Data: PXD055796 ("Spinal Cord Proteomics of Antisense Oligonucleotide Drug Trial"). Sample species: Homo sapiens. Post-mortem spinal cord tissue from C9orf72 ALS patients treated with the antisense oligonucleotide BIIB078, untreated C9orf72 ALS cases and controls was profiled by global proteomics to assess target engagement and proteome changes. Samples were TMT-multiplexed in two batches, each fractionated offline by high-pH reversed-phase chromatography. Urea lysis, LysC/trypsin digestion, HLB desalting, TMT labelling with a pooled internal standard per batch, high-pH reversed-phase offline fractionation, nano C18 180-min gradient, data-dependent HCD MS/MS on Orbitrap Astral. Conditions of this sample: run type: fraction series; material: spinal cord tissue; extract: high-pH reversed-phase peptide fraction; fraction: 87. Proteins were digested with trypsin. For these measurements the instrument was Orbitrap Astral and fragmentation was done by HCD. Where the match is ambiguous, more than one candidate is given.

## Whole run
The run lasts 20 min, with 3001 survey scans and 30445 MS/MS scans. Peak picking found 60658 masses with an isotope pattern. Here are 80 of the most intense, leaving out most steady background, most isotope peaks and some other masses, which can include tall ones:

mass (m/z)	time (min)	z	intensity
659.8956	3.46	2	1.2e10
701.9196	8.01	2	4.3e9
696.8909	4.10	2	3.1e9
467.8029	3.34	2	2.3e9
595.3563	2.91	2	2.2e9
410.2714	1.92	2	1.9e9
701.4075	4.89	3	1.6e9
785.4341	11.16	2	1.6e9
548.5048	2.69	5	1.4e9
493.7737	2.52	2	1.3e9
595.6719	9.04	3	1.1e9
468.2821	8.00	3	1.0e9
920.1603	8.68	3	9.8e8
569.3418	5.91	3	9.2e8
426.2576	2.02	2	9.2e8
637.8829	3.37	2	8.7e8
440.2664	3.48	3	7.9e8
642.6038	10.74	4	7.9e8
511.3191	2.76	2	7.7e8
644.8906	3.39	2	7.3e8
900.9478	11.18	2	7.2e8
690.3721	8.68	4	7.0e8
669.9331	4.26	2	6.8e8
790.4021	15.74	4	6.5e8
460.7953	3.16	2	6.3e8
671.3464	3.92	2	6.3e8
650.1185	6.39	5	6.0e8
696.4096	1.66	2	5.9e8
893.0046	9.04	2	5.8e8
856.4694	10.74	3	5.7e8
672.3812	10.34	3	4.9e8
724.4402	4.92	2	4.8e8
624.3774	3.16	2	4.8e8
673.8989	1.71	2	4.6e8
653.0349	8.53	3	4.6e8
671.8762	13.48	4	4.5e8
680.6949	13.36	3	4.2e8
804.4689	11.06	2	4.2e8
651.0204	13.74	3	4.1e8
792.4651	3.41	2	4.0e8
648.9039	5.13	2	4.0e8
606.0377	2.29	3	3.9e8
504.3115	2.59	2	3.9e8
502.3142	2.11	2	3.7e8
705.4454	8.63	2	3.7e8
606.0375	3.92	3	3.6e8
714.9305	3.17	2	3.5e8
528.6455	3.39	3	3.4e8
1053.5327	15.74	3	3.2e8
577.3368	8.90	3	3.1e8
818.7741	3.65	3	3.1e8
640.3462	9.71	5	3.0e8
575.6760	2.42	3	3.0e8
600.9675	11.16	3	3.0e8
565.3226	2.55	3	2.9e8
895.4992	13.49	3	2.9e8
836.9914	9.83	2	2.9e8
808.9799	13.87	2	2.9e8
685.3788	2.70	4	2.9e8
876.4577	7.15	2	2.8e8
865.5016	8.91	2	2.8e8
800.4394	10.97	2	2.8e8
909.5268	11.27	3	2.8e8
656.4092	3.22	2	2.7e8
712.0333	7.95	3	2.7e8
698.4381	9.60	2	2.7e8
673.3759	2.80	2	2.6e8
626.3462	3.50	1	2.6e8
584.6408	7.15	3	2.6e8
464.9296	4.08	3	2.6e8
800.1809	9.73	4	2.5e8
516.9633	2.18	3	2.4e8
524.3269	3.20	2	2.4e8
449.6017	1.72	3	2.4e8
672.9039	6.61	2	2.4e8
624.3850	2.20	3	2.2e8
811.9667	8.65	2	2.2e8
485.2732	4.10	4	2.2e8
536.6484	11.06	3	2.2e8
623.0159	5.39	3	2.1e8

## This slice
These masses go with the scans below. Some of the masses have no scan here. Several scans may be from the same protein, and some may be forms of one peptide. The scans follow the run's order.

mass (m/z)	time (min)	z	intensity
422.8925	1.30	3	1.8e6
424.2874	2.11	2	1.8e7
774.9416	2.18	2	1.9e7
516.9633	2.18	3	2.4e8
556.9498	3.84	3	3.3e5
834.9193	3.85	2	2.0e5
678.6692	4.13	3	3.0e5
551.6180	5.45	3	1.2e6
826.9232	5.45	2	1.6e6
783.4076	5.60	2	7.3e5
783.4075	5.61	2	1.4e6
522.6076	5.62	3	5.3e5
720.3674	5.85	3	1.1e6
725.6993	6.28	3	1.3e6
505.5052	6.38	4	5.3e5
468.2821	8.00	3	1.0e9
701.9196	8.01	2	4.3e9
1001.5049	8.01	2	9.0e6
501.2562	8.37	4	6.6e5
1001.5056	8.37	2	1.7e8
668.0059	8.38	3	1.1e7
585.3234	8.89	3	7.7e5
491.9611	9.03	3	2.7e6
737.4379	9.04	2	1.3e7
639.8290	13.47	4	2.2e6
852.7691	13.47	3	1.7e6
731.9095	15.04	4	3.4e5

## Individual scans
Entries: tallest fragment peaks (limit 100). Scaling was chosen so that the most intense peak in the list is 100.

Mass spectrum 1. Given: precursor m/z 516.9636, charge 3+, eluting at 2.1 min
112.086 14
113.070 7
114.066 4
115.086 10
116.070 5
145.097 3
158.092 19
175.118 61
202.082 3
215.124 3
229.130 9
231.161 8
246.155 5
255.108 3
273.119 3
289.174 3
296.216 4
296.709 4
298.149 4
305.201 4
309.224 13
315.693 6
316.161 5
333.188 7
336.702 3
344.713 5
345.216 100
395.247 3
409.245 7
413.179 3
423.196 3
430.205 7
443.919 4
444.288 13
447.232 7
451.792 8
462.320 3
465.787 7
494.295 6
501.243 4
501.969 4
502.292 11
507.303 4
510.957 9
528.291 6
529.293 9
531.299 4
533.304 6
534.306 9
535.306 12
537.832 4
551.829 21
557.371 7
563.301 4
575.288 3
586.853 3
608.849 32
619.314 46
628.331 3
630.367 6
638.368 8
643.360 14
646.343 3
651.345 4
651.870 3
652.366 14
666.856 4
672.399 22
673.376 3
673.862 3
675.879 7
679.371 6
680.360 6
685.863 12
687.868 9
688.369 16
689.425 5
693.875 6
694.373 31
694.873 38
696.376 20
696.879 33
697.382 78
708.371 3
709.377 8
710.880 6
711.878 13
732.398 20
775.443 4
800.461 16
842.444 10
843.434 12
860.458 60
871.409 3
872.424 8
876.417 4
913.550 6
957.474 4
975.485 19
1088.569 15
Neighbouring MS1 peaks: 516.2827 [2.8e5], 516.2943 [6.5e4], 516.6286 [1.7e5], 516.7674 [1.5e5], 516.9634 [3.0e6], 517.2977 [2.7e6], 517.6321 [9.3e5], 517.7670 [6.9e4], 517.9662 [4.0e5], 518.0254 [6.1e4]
Interpretation: (+304.21)-RLDQLTANSAR [firm, 99%]
Source protein: Glial fibrillary acidic protein (GFAP, P14136)
Labelled peaks: y1 = 175.118, y2 = 246.155, y3 = 333.188, y4 = 447.232, y6 = 619.314, y7 = 732.398, y8 = 860.458, y9 = 975.485, y10 = 1088.569, b1(2+) = 231.161, b3 = 689.425, b3(2+) = 345.216, b4(2+) = 409.245, b5(2+) = 465.787, b7(2+) = 551.829, b8(2+) = 608.849, b9(2+) = 652.366, y1-NH3 = 158.092, y2-NH3 = 229.130, y3-NH3 = 316.161, y4-NH3 = 430.205, y5-NH3 = 501.243, y8-H2O = 842.444, y8-NH3 = 843.434, y9-H2O = 957.474, b2-NH3 = 557.371, b3-NH3 = 672.399, b3-NH3(2+) = 336.702, b4-NH3 = 800.461, b6-H2O(2+) = 507.303, b9-H2O(2+) = 643.360, b10-NH3(2+) = 679.371, parent-H2O(3+) = 510.957, int(NS) = 202.082, int(ANS-H2O) = 255.108, int(ANS) = 273.119, R-NH3 immonium = 112.086

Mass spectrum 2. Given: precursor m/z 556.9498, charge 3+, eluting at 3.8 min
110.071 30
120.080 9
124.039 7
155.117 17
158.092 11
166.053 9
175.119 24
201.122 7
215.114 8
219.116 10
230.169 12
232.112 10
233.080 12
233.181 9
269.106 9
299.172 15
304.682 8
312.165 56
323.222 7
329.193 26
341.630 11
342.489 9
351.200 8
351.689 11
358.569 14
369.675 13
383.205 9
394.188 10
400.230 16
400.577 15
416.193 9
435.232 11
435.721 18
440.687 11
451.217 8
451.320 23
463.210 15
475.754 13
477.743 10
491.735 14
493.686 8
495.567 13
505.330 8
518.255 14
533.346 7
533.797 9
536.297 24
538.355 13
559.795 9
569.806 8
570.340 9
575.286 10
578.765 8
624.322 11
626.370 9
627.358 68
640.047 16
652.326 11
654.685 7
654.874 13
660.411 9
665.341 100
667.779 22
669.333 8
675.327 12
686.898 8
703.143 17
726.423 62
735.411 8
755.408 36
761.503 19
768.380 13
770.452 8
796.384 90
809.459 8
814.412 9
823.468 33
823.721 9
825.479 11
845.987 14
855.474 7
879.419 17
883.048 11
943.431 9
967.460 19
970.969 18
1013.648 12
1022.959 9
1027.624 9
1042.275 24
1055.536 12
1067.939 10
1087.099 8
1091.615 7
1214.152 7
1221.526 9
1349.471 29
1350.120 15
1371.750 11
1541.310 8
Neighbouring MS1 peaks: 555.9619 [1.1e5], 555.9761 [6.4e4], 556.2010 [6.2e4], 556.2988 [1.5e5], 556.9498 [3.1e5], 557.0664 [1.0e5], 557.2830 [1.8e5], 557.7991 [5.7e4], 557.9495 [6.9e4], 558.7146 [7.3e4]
Interpretation: (+304.21)-SSGEMM(+15.99)VGGLAPGR [firm, 98%]
Source protein: Glial fibrillary acidic protein (GFAP, P14136)
Labelled peaks: y1 = 175.119, y3 = 329.193, y4 = 400.230, y6 = 570.340, y7 = 627.358, y8 = 726.423, b3 = 536.297, b4 = 665.341, b5 = 796.384, y1-NH3 = 158.092, y2-NH3 = 215.114, y3-NH3 = 312.165, y4-NH3 = 383.205, y9-CH4SO = 809.459, b6-CH4SO = 879.419, int(GGLA) = 299.172

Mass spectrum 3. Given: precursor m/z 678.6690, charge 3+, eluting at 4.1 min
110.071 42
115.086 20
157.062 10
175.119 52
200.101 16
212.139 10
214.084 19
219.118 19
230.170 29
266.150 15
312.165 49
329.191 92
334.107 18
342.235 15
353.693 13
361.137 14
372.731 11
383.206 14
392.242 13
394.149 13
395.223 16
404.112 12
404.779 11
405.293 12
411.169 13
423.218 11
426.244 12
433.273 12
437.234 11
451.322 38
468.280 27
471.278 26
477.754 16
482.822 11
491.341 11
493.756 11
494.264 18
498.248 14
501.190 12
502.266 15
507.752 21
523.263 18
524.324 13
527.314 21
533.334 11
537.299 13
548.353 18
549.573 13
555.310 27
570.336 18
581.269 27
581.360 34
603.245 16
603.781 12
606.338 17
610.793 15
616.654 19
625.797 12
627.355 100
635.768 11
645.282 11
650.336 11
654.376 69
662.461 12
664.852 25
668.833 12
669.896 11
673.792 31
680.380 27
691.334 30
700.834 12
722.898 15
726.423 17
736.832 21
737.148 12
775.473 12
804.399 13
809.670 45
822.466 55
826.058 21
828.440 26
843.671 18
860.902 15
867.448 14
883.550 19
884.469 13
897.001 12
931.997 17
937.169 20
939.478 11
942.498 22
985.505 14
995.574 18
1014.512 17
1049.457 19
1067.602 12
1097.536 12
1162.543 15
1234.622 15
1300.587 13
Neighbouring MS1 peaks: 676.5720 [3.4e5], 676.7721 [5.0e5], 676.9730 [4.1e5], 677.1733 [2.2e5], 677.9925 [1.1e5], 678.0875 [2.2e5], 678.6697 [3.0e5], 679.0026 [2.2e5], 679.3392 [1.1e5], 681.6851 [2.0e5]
Compared with scan 2, this peptide measures about 365.16 Da heavier. Recurring here: scan 2's y1, y3, y6, y7 and y8.
Interpretation: (+304.21)-SYVSSGEM(+15.99)M(+15.99)VGGLAPGR [firm, 99%]
Source protein: Glial fibrillary acidic protein (GFAP, P14136)
Labelled peaks: y1 = 175.119, y3 = 329.191, y6 = 570.336, y7 = 627.355, y8 = 726.423, y9(2+) = 437.234, y12(2+) = 603.781, b1 = 392.242, b2 = 555.310, b3 = 654.376, b5 = 828.440, b7 = 1014.512, y3-NH3 = 312.165, y4-NH3 = 383.206, b2-H2O = 537.299, b6-H2O = 867.448, b8-CH4SO = 1097.536, a2 = 527.314, int(GEM(+15.99)) = 334.107, int(SSGE) = 361.137, int(M(+15.99)M(+15.99)V) = 394.149

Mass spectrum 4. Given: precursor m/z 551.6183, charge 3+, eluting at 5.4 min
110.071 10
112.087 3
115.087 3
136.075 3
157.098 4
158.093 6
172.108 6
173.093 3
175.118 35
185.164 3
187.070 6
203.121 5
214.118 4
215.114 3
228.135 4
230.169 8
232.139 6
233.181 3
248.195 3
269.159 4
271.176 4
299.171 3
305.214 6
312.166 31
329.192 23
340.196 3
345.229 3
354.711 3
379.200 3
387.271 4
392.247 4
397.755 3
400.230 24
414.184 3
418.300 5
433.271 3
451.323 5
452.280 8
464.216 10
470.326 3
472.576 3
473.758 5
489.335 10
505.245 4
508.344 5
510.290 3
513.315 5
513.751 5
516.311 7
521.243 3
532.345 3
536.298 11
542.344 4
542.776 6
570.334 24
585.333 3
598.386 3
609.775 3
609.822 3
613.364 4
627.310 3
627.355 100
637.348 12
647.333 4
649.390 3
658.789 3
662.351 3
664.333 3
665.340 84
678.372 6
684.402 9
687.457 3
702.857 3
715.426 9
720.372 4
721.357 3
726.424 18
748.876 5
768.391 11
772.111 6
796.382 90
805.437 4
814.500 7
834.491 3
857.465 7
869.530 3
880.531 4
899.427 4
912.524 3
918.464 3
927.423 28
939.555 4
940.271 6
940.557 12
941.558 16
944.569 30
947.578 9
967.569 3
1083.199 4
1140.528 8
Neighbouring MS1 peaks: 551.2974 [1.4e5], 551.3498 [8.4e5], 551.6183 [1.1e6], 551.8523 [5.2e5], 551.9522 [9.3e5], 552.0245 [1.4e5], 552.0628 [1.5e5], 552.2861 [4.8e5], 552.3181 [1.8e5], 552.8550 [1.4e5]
Relative to scan 2, this peptide measures about 15.99 Da lighter. The peaks in common include scan 2's b4, b5, y1, y3, y4, y6, y7 and y8.
Interpretation: (+304.21)-SSGEMMVGGLAPGR [firm, 99%]
Source protein: Glial fibrillary acidic protein (GFAP, P14136)
Labelled peaks: y1 = 175.118, y2 = 232.139, y3 = 329.192, y4 = 400.230, y5 = 513.315, y6 = 570.334, y7 = 627.355, y8 = 726.424, y9 = 857.465, b1 = 392.247, b3 = 536.298, b4 = 665.340, b5 = 796.382, b6 = 927.423, b9 = 1140.528, y1-NH3 = 158.093, y2-NH3 = 215.114, y3-NH3 = 312.166, b4-H2O = 647.333, a4 = 637.348, a5 = 768.391, a6 = 899.427, int(VG) = 157.098, int(GE) = 187.070, int(VGG) = 214.118, int(GGL) = 228.135, int(GGLA) = 299.171, R-NH3 immonium = 112.087, intact tag = 305.214

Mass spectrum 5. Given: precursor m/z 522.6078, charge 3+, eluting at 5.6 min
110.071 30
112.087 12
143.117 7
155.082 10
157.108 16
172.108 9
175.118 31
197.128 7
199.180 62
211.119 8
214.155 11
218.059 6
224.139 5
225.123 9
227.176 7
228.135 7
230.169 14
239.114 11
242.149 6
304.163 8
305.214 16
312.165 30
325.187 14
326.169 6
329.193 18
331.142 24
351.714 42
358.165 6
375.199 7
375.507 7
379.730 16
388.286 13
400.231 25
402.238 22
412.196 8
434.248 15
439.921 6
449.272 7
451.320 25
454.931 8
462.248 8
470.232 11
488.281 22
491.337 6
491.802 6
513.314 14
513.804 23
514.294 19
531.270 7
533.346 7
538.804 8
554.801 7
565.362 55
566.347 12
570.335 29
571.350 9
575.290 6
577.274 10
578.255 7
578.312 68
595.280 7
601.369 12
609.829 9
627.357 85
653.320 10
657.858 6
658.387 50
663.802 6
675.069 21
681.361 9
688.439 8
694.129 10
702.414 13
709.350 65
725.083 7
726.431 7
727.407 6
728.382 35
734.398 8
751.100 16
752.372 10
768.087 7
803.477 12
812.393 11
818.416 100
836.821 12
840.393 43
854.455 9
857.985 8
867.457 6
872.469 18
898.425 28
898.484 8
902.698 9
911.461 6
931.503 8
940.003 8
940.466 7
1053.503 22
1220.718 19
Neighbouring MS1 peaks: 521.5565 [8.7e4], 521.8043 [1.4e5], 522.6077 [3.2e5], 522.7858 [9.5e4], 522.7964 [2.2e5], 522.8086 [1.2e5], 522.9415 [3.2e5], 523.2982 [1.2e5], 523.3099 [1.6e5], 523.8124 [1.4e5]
Against scan 4, the neutral mass is about 87.03 Da lighter. The peaks in common include that scan's y1, y3, y4, y5, y6, y7 and y8. Moved by the same mass: scan 4's b3 to 449.272 (b2 here), b4 to 578.312 (b3 here), b5 to 709.350 (b4 here), b6 to 840.393 (b5 here), b9 to 1053.503 (b8 here).
Interpretation: (+304.21)-SGEMMVGGLAPGR [firm, 99%]
Source protein: Glial fibrillary acidic protein (GFAP, P14136)
Labelled peaks: y1 = 175.118, y3 = 329.193, y4 = 400.231, y5 = 513.314, y6 = 570.335, y7 = 627.357, y8 = 726.431, b2 = 449.272, b3 = 578.312, b4 = 709.350, b5 = 840.393, b8 = 1053.503, y1-H2O = 157.108, y3-NH3 = 312.165, a4 = 681.361, a5 = 812.393, int(GGL) = 228.135, int(GLA) = 242.149, R-NH3 immonium = 112.087, intact tag = 305.214

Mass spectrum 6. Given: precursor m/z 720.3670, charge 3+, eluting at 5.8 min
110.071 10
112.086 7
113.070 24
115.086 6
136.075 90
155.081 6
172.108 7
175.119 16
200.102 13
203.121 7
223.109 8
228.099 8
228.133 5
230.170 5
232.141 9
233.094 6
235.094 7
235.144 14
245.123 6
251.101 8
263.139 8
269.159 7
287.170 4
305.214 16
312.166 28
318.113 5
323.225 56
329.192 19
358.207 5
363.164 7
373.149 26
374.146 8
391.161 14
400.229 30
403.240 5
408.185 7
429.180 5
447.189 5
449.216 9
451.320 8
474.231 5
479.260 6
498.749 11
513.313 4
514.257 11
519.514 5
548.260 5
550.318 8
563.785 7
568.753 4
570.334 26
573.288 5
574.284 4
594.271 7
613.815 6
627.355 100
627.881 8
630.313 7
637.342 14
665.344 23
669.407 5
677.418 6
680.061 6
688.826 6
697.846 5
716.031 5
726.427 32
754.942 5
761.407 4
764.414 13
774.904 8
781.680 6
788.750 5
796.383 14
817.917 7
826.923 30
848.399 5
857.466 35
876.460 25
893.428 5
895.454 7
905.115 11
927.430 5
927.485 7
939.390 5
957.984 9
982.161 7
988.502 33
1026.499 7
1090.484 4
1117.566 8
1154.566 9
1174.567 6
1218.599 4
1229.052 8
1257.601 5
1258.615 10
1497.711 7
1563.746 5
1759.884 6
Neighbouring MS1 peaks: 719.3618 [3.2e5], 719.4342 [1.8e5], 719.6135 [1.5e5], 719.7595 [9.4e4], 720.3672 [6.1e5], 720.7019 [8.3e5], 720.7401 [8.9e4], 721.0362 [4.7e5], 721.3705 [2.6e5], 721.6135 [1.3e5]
Interpretation: (+304.21)-RSYVSSGEMMVGGLAPGR picked at isotope +1 [good, 90%]
Source protein: Glial fibrillary acidic protein (GFAP, P14136)
Labelled peaks: y1 = 175.119, y2 = 232.141, y3 = 329.192, y4 = 400.229, y5 = 513.313, y6 = 570.334, y7 = 627.355, y8 = 726.427, y9 = 857.466, y10 = 988.502, y12 = 1174.567, y3-NH3 = 312.166, int(GGL) = 228.133, int(GEM) = 318.113, R-NH3 immonium = 112.086, Y immonium = 136.075, intact tag = 305.214

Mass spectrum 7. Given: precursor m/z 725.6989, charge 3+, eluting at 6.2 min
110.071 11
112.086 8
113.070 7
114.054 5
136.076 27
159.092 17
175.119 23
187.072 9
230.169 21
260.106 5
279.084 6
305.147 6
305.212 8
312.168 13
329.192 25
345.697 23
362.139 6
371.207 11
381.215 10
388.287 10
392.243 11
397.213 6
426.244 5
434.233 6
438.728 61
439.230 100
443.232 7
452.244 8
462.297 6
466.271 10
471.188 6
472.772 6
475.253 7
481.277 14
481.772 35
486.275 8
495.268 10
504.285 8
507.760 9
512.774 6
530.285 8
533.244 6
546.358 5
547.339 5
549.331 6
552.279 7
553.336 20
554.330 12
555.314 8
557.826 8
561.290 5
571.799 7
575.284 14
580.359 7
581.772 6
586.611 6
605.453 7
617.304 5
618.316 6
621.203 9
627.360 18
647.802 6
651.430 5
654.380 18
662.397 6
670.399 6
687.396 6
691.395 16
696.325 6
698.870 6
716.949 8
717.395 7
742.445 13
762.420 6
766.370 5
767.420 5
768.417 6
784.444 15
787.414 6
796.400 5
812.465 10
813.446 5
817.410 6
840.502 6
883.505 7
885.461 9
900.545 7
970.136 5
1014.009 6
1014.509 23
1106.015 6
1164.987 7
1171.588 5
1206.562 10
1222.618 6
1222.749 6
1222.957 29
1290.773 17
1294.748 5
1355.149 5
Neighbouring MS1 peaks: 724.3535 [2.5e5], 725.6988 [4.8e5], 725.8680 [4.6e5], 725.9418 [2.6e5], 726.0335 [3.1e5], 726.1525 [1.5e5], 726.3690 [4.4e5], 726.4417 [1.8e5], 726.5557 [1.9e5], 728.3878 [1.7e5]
Interpretation: (+304.21)-SYVSSGEMM(+15.99)VGGLAPGR(+0.98)R [speculative, 25%]; alternatively (+304.21)-SYVSSGEM(+15.99)MVGGLAPGR(+0.98)R [speculative, 15%]
Source protein: Glial fibrillary acidic protein (GFAP, P14136), if the peptide is right
Labelled peaks for the first candidate: y1 = 175.119, y4 = 486.275, y6 = 670.399, y8 = 784.444, y9 = 883.505, b1 = 392.243, b2 = 555.314, b3 = 654.380, b6 = 885.461, b7 = 1014.509, y8-NH3 = 767.420, R-NH3 immonium = 112.086, Y immonium = 136.076, intact tag = 305.212

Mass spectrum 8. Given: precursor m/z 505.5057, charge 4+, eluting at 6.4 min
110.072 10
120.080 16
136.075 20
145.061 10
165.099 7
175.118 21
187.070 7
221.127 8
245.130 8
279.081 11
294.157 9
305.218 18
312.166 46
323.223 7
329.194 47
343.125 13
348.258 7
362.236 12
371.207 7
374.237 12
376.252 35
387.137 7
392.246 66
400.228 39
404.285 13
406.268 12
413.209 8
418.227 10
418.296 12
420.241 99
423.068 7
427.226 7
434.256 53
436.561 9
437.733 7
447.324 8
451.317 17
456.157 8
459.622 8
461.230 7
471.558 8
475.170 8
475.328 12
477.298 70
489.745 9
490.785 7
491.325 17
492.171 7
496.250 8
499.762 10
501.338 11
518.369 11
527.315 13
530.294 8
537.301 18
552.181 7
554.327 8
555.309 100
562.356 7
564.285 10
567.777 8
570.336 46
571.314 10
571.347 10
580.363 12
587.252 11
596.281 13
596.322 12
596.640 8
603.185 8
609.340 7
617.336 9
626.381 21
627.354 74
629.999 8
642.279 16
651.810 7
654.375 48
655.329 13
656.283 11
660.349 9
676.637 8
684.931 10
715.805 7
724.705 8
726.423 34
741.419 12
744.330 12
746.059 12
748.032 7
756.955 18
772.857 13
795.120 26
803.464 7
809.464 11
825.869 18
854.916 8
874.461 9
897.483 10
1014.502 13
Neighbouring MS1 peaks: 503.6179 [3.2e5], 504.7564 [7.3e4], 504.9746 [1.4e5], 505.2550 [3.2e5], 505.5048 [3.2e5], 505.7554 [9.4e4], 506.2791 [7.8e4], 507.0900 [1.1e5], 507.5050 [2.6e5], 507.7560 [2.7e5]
Interpretation: (+304.21)-SYVSSGEMM(+15.99)VGGLAPGR picked at isotope +1 [tentative, 50%]; alternatively (+304.21)-SYVSSGEM(+15.99)MVGGLAPGR picked at isotope +1 [tentative, 45%]
Source protein: Glial fibrillary acidic protein (GFAP, P14136)
Labelled peaks for the first candidate: y1 = 175.118, y3 = 329.194, y3(2+) = 165.099, y4 = 400.228, y6 = 570.336, y7 = 627.354, y8 = 726.423, b1 = 392.246, b2 = 555.309, b3 = 654.375, b7 = 1014.502, y3-NH3 = 312.166, y9-CH4SO = 809.464, b2-H2O = 537.301, a2 = 527.315, a3 = 626.381, Y immonium = 136.075

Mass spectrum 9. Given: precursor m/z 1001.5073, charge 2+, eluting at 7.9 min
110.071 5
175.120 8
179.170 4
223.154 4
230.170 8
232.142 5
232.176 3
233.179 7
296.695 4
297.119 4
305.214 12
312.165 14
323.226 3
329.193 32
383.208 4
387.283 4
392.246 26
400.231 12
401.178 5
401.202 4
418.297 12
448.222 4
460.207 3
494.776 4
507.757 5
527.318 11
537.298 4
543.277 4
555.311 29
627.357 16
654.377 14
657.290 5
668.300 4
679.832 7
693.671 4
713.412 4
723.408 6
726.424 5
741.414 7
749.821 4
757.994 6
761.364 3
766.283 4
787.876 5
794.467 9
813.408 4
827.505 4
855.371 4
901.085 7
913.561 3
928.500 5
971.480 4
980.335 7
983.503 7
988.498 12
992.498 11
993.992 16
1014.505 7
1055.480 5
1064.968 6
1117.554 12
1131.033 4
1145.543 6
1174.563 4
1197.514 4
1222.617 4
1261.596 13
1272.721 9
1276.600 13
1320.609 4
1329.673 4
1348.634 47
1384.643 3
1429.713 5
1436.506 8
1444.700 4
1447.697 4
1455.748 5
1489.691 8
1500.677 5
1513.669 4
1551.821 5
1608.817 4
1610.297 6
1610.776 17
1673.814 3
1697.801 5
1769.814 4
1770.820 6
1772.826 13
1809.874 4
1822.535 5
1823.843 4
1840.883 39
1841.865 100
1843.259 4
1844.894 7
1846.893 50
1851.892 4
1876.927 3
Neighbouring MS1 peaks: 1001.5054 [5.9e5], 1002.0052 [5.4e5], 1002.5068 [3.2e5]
Relative to scan 3, this peptide measures about 31.99 Da lighter. Shared peaks include scan 3's b1, b2, b3, b7, y1, y3, y7 and y8.
Interpretation: (+304.21)-SYVSSGEMMVGGLAPGR [firm, 99%]
Source protein: Glial fibrillary acidic protein (GFAP, P14136)
Labelled peaks: y1 = 175.120, y2 = 232.142, y3 = 329.193, y4 = 400.231, y7 = 627.357, y8 = 726.424, y10 = 988.498, y11 = 1117.554, y12 = 1174.563, y13 = 1261.596, y14 = 1348.634, y15 = 1447.697, y16 = 1610.776, b1 = 392.246, b2 = 555.311, b3 = 654.377, b4 = 741.414, b7 = 1014.505, b8 = 1145.543, b9 = 1276.600, b12 = 1489.691, b14 = 1673.814, y3-NH3 = 312.165, y4-NH3 = 383.208, y10-NH3 = 971.480, y15-H2O = 1429.713, b2-H2O = 537.298, b4-H2O = 723.408, b16-H2O = 1809.874, a2 = 527.318, a4 = 713.412, parent-H2O(2+) = 992.498, intact tag = 305.214

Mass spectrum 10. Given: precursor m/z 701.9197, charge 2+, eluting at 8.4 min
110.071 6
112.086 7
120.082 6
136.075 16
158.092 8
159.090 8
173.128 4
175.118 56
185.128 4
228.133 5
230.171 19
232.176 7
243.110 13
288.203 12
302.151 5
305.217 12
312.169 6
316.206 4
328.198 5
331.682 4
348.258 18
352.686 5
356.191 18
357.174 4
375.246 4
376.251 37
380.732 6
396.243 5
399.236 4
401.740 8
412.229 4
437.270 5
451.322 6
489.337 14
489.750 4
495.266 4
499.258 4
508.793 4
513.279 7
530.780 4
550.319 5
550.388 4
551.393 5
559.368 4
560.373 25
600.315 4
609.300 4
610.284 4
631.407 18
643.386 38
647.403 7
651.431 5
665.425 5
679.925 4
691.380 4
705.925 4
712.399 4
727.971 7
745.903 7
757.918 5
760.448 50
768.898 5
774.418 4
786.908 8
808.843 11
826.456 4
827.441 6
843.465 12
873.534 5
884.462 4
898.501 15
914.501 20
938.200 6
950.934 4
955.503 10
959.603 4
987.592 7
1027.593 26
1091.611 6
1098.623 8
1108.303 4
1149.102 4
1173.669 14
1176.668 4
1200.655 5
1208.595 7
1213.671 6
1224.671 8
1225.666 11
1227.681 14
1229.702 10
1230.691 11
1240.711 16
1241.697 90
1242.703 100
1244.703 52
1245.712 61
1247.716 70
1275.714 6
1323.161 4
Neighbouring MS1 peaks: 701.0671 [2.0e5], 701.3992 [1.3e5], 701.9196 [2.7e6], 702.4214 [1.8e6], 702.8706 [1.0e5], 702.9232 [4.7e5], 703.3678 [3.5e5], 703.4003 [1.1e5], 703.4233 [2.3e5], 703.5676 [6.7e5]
Interpretation: (+304.21)-ALAAELNQLR [firm, 99%]
Source protein: Glial fibrillary acidic protein (GFAP, P14136)
Labelled peaks: y1 = 175.118, y2 = 288.203, y5 = 643.386, y7 = 843.465, y8 = 914.501, y9 = 1027.593, b1 = 376.251, b2 = 489.337, b3 = 560.373, b4 = 631.407, b5 = 760.448, b6 = 873.534, b7 = 987.592, y1-NH3 = 158.092, y3-NH3 = 399.236, y4-NH3 = 513.279, b8-NH3 = 1098.623, a1 = 348.258, int(LNQ) = 356.191, int(ELN) = 357.174, R-NH3 immonium = 112.086

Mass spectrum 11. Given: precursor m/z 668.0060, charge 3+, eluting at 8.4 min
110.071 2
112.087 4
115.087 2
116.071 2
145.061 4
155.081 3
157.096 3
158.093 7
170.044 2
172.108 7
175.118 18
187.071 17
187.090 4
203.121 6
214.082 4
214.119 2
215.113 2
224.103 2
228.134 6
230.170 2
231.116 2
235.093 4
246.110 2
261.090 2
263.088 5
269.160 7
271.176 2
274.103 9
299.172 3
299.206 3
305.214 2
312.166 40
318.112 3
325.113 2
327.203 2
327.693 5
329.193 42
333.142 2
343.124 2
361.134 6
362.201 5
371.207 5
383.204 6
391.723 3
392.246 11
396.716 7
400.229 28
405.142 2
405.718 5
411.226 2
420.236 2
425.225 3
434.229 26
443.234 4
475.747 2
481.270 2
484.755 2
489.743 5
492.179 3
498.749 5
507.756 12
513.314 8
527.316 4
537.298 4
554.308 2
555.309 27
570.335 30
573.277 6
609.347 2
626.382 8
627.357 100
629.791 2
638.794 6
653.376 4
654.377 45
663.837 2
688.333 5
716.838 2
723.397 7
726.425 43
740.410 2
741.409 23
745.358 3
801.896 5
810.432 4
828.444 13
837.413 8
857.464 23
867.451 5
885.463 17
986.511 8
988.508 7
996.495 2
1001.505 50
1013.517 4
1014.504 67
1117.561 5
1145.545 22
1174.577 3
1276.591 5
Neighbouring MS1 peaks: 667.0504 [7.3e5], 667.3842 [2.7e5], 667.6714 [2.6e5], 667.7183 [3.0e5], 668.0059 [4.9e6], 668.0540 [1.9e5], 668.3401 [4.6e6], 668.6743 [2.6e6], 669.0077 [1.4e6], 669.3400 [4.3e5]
The same neutral mass as scan 9, at another charge. Recurring here: that scan's b9, y1, y3, y4, y7, y8, y10 and y12.
Interpretation: (+304.21)-SYVSSGEMMVGGLAPGR [firm, 99%]
Source protein: Glial fibrillary acidic protein (GFAP, P14136)
Labelled peaks: y1 = 175.118, y3 = 329.193, y4 = 400.229, y5 = 513.314, y6 = 570.335, y7 = 627.357, y8 = 726.425, y9 = 857.464, y10 = 988.508, y12 = 1174.577, b1 = 392.246, b2 = 555.309, b3 = 654.377, b4 = 741.409, b5 = 828.444, b6 = 885.463, b7 = 1014.504, b8 = 1145.545, b9 = 1276.591, y1-NH3 = 158.093, y2-NH3 = 215.113, y3-NH3 = 312.166, y4-NH3 = 383.204, b2-H2O = 537.298, b4-H2O = 723.397, b5-H2O = 810.432, b6-H2O = 867.451, b7-H2O = 996.495, a2 = 527.316, a3 = 626.382, a7 = 986.511, parent(2+) = 1001.505, int(SG) = 145.061, int(PG) = 155.081, int(VG) = 157.096, int(GE) = 187.071, int(MV-CO) = 203.121, int(VGG) = 214.119, int(GGL) = 228.134, int(MV) = 231.116, int(MM-CO) = 235.093, int(EM) = 261.090, int(MM) = 263.088, int(SGE) = 274.103, int(GGLA) = 299.172, int(GEM) = 318.112, int(VGGL) = 327.203, int(SSGE) = 361.134, int(SGEM) = 405.142, R-NH3 immonium = 112.087, intact tag = 305.214

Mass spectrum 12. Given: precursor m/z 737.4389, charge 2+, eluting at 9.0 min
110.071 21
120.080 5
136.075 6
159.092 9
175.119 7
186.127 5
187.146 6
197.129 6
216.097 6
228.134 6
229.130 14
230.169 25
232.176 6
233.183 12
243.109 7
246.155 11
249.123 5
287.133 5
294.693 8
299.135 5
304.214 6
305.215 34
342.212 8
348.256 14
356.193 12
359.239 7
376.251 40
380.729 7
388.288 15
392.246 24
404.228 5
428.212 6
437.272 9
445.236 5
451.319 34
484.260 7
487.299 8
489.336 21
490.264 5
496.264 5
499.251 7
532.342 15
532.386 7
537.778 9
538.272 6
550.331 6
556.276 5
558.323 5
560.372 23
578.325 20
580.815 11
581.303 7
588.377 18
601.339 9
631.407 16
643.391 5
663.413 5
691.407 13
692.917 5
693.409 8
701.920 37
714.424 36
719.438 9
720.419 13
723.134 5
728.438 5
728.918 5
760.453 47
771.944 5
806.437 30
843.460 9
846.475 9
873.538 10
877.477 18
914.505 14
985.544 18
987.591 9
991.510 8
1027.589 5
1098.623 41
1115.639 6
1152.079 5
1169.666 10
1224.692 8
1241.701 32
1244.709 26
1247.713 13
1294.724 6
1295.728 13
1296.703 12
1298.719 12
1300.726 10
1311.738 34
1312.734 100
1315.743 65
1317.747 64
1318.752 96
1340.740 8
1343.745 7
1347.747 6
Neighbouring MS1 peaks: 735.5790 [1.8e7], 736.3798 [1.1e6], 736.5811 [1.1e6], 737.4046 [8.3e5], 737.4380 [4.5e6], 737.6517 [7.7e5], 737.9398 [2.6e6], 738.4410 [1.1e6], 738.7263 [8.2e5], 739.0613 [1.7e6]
Relative to scan 10, this peptide measures about 71.04 Da heavier. Recurring here: that scan's b1, b2, b3, b4, b5 and b6. Moved by the same mass: scan 10's y1 to 246.155 (y2 here), y2 to 359.239 (y3 here), y5 to 714.424 (y6 here), y7 to 914.505 (y8 here), y8 to 985.544 (y9 here).
Interpretation: (+304.21)-ALAAELNQLRA [firm, 99%]
Source protein: Glial fibrillary acidic protein (GFAP, P14136)
Labelled peaks: y2 = 246.155, y3 = 359.239, y4 = 487.299, y5 = 601.339, y6 = 714.424, y7 = 843.460, y8 = 914.505, y9 = 985.544, y10 = 1098.623, b1 = 376.251, b2 = 489.336, b3 = 560.372, b4 = 631.407, b5 = 760.453, b6 = 873.538, b8 = 1115.639, b10(2+) = 692.917, y2-NH3 = 229.130, y3-NH3 = 342.212, a1 = 348.256, parent-H2O(2+) = 728.438, parent-NH3(2+) = 728.918, int(LNQ) = 356.193, int(AELN) = 428.212, intact tag = 305.215

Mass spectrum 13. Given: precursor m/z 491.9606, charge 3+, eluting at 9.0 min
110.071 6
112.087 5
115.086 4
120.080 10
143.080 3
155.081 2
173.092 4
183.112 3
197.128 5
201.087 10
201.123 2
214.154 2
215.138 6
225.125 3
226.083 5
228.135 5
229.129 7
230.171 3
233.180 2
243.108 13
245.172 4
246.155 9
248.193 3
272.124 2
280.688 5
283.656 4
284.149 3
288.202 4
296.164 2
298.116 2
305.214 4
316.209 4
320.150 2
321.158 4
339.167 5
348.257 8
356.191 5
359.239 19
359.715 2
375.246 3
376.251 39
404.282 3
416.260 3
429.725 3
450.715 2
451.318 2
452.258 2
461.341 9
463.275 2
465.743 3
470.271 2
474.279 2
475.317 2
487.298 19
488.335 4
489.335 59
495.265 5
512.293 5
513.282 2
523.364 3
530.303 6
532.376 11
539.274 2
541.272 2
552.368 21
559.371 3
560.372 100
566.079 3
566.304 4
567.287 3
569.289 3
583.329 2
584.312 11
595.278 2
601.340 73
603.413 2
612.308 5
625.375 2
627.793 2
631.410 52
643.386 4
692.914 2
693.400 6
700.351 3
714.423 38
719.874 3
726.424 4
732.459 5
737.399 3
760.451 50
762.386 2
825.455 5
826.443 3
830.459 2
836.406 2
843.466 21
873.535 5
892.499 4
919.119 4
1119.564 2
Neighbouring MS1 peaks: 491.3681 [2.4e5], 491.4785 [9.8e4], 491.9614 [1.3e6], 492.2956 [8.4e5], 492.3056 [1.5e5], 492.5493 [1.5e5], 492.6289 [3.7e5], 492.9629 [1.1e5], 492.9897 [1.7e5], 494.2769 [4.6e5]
The same neutral mass as scan 12, at another charge and at about the same time. The peaks in common include scan 12's b6, b10(2+), y2, y3, y4, y5, y6 and y7.
Interpretation: (+304.21)-ALAAELNQLRA [firm, 99%]
Source protein: Glial fibrillary acidic protein (GFAP, P14136)
Labelled peaks: y2 = 246.155, y3 = 359.239, y4 = 487.298, y5 = 601.340, y6 = 714.423, y7 = 843.466, b1 = 376.251, b2 = 489.335, b3 = 560.372, b4 = 631.410, b5 = 760.451, b6 = 873.535, b10(2+) = 692.914, y2-NH3 = 229.129, y4-NH3 = 470.271, y5-NH3 = 584.312, y7-H2O = 825.455, y7-NH3 = 826.443, a1 = 348.257, a2 = 461.341, a3 = 532.376, a4 = 603.413, a5 = 732.459, int(AA-CO) = 115.086, int(AA) = 143.080, int(AE-CO) = 173.092, int(AE) = 201.087, int(LN) = 228.135, int(NQ) = 243.108, int(AAE) = 272.124, int(LNQ) = 356.191, int(NQLR) = 512.293, R-NH3 immonium = 112.087, intact tag = 305.214

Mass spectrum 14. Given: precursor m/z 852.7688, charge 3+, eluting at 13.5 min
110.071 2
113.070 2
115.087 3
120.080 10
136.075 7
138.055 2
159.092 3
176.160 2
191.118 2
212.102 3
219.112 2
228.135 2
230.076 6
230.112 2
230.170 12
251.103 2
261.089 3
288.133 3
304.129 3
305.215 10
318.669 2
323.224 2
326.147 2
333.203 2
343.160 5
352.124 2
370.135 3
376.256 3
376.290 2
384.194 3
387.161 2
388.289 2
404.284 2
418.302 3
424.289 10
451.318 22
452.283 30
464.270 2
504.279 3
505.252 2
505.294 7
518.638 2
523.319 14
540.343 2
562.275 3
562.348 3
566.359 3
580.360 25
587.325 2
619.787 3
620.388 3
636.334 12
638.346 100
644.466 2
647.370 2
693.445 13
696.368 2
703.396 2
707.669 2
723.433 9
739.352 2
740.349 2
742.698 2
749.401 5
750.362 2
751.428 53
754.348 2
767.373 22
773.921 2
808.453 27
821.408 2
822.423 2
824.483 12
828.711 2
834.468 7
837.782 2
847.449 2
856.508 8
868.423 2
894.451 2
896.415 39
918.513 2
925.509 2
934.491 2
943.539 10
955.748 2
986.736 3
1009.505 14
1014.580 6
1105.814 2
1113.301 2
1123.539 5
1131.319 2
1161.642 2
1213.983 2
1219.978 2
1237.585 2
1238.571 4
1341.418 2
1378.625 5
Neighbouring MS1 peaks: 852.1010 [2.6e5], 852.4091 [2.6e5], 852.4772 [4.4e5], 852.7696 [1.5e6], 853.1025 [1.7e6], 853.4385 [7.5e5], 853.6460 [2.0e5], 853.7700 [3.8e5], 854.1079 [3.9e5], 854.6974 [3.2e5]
Interpretation: (+304.21)-AEMMELNDRFASYIEK(+304.21) picked at isotope +1 [fair, 70%]; alternatively (+304.21)-AEMMELN(+0.98)DRFASYIEK(+304.21) [speculative, 15%]
Source protein: Glial fibrillary acidic protein (GFAP, P14136)
Labelled peaks for the first candidate: y1 = 451.318, y2 = 580.360, y3 = 693.445, y4 = 856.508, y5 = 943.539, y6 = 1014.580, y7 = 1161.642, b2 = 505.294, b3 = 636.334, b4 = 767.373, b5 = 896.415, b6 = 1009.505, b7 = 1123.539, b8 = 1238.571, y2-H2O = 562.348, a5 = 868.423, int(LND) = 343.160, F immonium = 120.080, Y immonium = 136.075, intact tag = 305.215

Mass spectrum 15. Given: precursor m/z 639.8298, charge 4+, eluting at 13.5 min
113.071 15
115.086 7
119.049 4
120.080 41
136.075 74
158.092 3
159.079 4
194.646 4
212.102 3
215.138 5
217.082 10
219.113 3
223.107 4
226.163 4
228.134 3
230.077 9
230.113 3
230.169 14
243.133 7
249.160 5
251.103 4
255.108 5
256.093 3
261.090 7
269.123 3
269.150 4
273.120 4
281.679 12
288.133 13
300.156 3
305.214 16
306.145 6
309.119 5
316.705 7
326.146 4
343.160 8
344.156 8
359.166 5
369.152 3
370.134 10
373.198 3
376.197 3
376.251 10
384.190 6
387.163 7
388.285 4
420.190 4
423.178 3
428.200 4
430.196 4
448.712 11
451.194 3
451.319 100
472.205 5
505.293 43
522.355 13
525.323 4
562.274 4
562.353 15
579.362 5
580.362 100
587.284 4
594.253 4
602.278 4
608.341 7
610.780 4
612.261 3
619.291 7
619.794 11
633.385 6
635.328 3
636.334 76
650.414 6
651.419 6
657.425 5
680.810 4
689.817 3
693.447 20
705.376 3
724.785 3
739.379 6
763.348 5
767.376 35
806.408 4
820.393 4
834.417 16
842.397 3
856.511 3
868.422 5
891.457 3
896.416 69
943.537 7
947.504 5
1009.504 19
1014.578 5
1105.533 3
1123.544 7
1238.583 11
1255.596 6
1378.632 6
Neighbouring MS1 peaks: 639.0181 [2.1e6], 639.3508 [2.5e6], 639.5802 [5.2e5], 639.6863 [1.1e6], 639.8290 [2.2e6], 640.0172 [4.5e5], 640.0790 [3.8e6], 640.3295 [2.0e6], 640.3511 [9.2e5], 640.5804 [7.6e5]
Interpretation: (+304.21)-AEMMELNDRFASYIEK(+304.21) picked at isotope +1 [fair, 80%]; alternatively (+304.21)-AEMMELN(+0.98)DRFASYIEK(+304.21) [speculative, 10%]
Source protein: Glial fibrillary acidic protein (GFAP, P14136)
Labelled peaks for the first candidate: y1 = 451.319, y1(2+) = 226.163, y2 = 580.362, y3 = 693.447, y4 = 856.511, y5 = 943.537, y6 = 1014.578, b1 = 376.251, b2 = 505.293, b3 = 636.334, b4 = 767.376, b5 = 896.416, b6 = 1009.504, b7 = 1123.544, y2-H2O = 562.353, y2-H2O(2+) = 281.679, b7-H2O = 1105.533, a3 = 608.341, a4 = 739.379, a5 = 868.422, parent-NH3(4+) = 635.328, int(EL-CO) = 215.138, int(FA) = 219.113, int(SY-CO) = 223.107, int(LN) = 228.134, int(ND) = 230.077, int(EL) = 243.133, int(SY) = 251.103, int(EM) = 261.090, int(FAS-H2O) = 288.133, int(FAS) = 306.145, int(LND) = 343.160, int(ELND) = 472.205, F immonium = 120.080, Y immonium = 136.075, intact tag = 305.214

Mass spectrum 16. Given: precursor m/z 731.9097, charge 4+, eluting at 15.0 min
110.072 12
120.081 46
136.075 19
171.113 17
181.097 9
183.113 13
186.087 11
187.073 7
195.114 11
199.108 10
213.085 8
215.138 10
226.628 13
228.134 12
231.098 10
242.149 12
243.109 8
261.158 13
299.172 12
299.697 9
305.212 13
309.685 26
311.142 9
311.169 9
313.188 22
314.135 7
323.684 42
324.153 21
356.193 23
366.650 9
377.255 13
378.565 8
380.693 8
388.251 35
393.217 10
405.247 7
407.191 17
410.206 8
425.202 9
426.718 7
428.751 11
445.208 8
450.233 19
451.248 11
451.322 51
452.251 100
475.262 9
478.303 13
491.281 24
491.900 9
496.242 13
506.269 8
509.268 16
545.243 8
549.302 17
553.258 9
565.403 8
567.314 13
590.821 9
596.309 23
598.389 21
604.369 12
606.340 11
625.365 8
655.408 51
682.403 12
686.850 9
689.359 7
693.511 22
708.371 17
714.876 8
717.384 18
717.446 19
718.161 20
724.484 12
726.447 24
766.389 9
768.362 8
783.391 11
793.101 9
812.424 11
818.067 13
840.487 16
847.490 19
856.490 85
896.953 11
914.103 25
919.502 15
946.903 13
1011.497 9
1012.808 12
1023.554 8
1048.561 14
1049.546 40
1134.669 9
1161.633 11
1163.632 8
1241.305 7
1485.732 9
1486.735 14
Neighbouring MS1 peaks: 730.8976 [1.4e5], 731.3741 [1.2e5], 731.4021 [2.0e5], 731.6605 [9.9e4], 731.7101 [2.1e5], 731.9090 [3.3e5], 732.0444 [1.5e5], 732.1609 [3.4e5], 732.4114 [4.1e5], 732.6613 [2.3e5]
Interpretation: (+304.21)-M(+15.99)PPPLPTRVDFSLAGALNAGFK(+304.21) picked at isotope +1 [tentative, 50%]; alternatively (+304.21)-M(+15.99)PPPLPTRVDFSLAGALN(+0.98)AGFK(+304.21) [speculative, 35%]
Source protein: Glial fibrillary acidic protein (GFAP, P14136)
Labelled peaks for the first candidate: y1 = 451.322, y2 = 598.389, y2(2+) = 299.697, y3 = 655.408, y4 = 726.447, y5 = 840.487, b1 = 452.251, b2 = 549.302, b5 = 856.490, b20(2+) = 1163.632, int(LAG) = 242.149, int(NAG) = 243.109, int(ALN) = 299.172, int(LAGA) = 313.188, int(GALN) = 356.193, int(PPPL) = 405.247, F immonium = 120.081, intact tag = 305.212

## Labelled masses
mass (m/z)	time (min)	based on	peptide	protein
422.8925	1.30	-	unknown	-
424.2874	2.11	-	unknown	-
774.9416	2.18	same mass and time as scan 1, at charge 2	(+304.21)-RLDQLTANSAR	GFAP
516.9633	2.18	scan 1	(+304.21)-RLDQLTANSAR	GFAP
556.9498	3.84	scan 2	(+304.21)-SSGEMM(+15.99)VGGLAPGR	GFAP
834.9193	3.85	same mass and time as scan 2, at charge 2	(+304.21)-SSGEMM(+15.99)VGGLAPGR	GFAP
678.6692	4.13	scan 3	(+304.21)-SYVSSGEM(+15.99)M(+15.99)VGGLAPGR	GFAP
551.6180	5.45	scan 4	(+304.21)-SSGEMMVGGLAPGR	GFAP
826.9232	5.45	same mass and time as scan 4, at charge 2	(+304.21)-SSGEMMVGGLAPGR	GFAP
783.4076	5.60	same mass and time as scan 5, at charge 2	(+304.21)-SGEMMVGGLAPGR	GFAP
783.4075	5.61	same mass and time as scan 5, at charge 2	(+304.21)-SGEMMVGGLAPGR	GFAP
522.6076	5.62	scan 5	(+304.21)-SGEMMVGGLAPGR	GFAP
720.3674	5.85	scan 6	(+304.21)-RSYVSSGEMMVGGLAPGR picked at isotope +1	GFAP
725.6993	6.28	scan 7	(+304.21)-SYVSSGEMM(+15.99)VGGLAPGR(+0.98)R (only a guess)	GFAP, if the peptide is right
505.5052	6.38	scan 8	(+304.21)-SYVSSGEMM(+15.99)VGGLAPGR picked at isotope +1 (site uncertain)	GFAP
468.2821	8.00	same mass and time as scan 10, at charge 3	(+304.21)-ALAAELNQLR	GFAP
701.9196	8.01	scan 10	(+304.21)-ALAAELNQLR	GFAP
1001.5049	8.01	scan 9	(+304.21)-SYVSSGEMMVGGLAPGR	GFAP
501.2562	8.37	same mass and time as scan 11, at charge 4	(+304.21)-SYVSSGEMMVGGLAPGR	GFAP
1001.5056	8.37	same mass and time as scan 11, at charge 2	(+304.21)-SYVSSGEMMVGGLAPGR	GFAP
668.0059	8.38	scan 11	(+304.21)-SYVSSGEMMVGGLAPGR	GFAP
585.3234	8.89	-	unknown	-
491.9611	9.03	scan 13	(+304.21)-ALAAELNQLRA	GFAP
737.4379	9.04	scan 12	(+304.21)-ALAAELNQLRA	GFAP
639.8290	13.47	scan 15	(+304.21)-AEMMELNDRFASYIEK(+304.21) picked at isotope +1 (uncertain)	GFAP
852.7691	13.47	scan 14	(+304.21)-AEMMELNDRFASYIEK(+304.21) picked at isotope +1 (uncertain)	GFAP
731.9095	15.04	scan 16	(+304.21)-M(+15.99)PPPLPTRVDFSLAGALNAGFK(+304.21) picked at isotope +1 (uncertain)	GFAP

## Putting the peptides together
- Scans 1, 2, 3, 4, 5, 6, 8, 9, 10, 11, 12, 13, 14, 15 and 16: 9 peptides of Glial fibrillary acidic protein (GFAP, P14136). These scans cover residues 12-29, 42-63, 71-86, 96-106 and 126-136 of its 432 residues. Scan 7 may belong here too.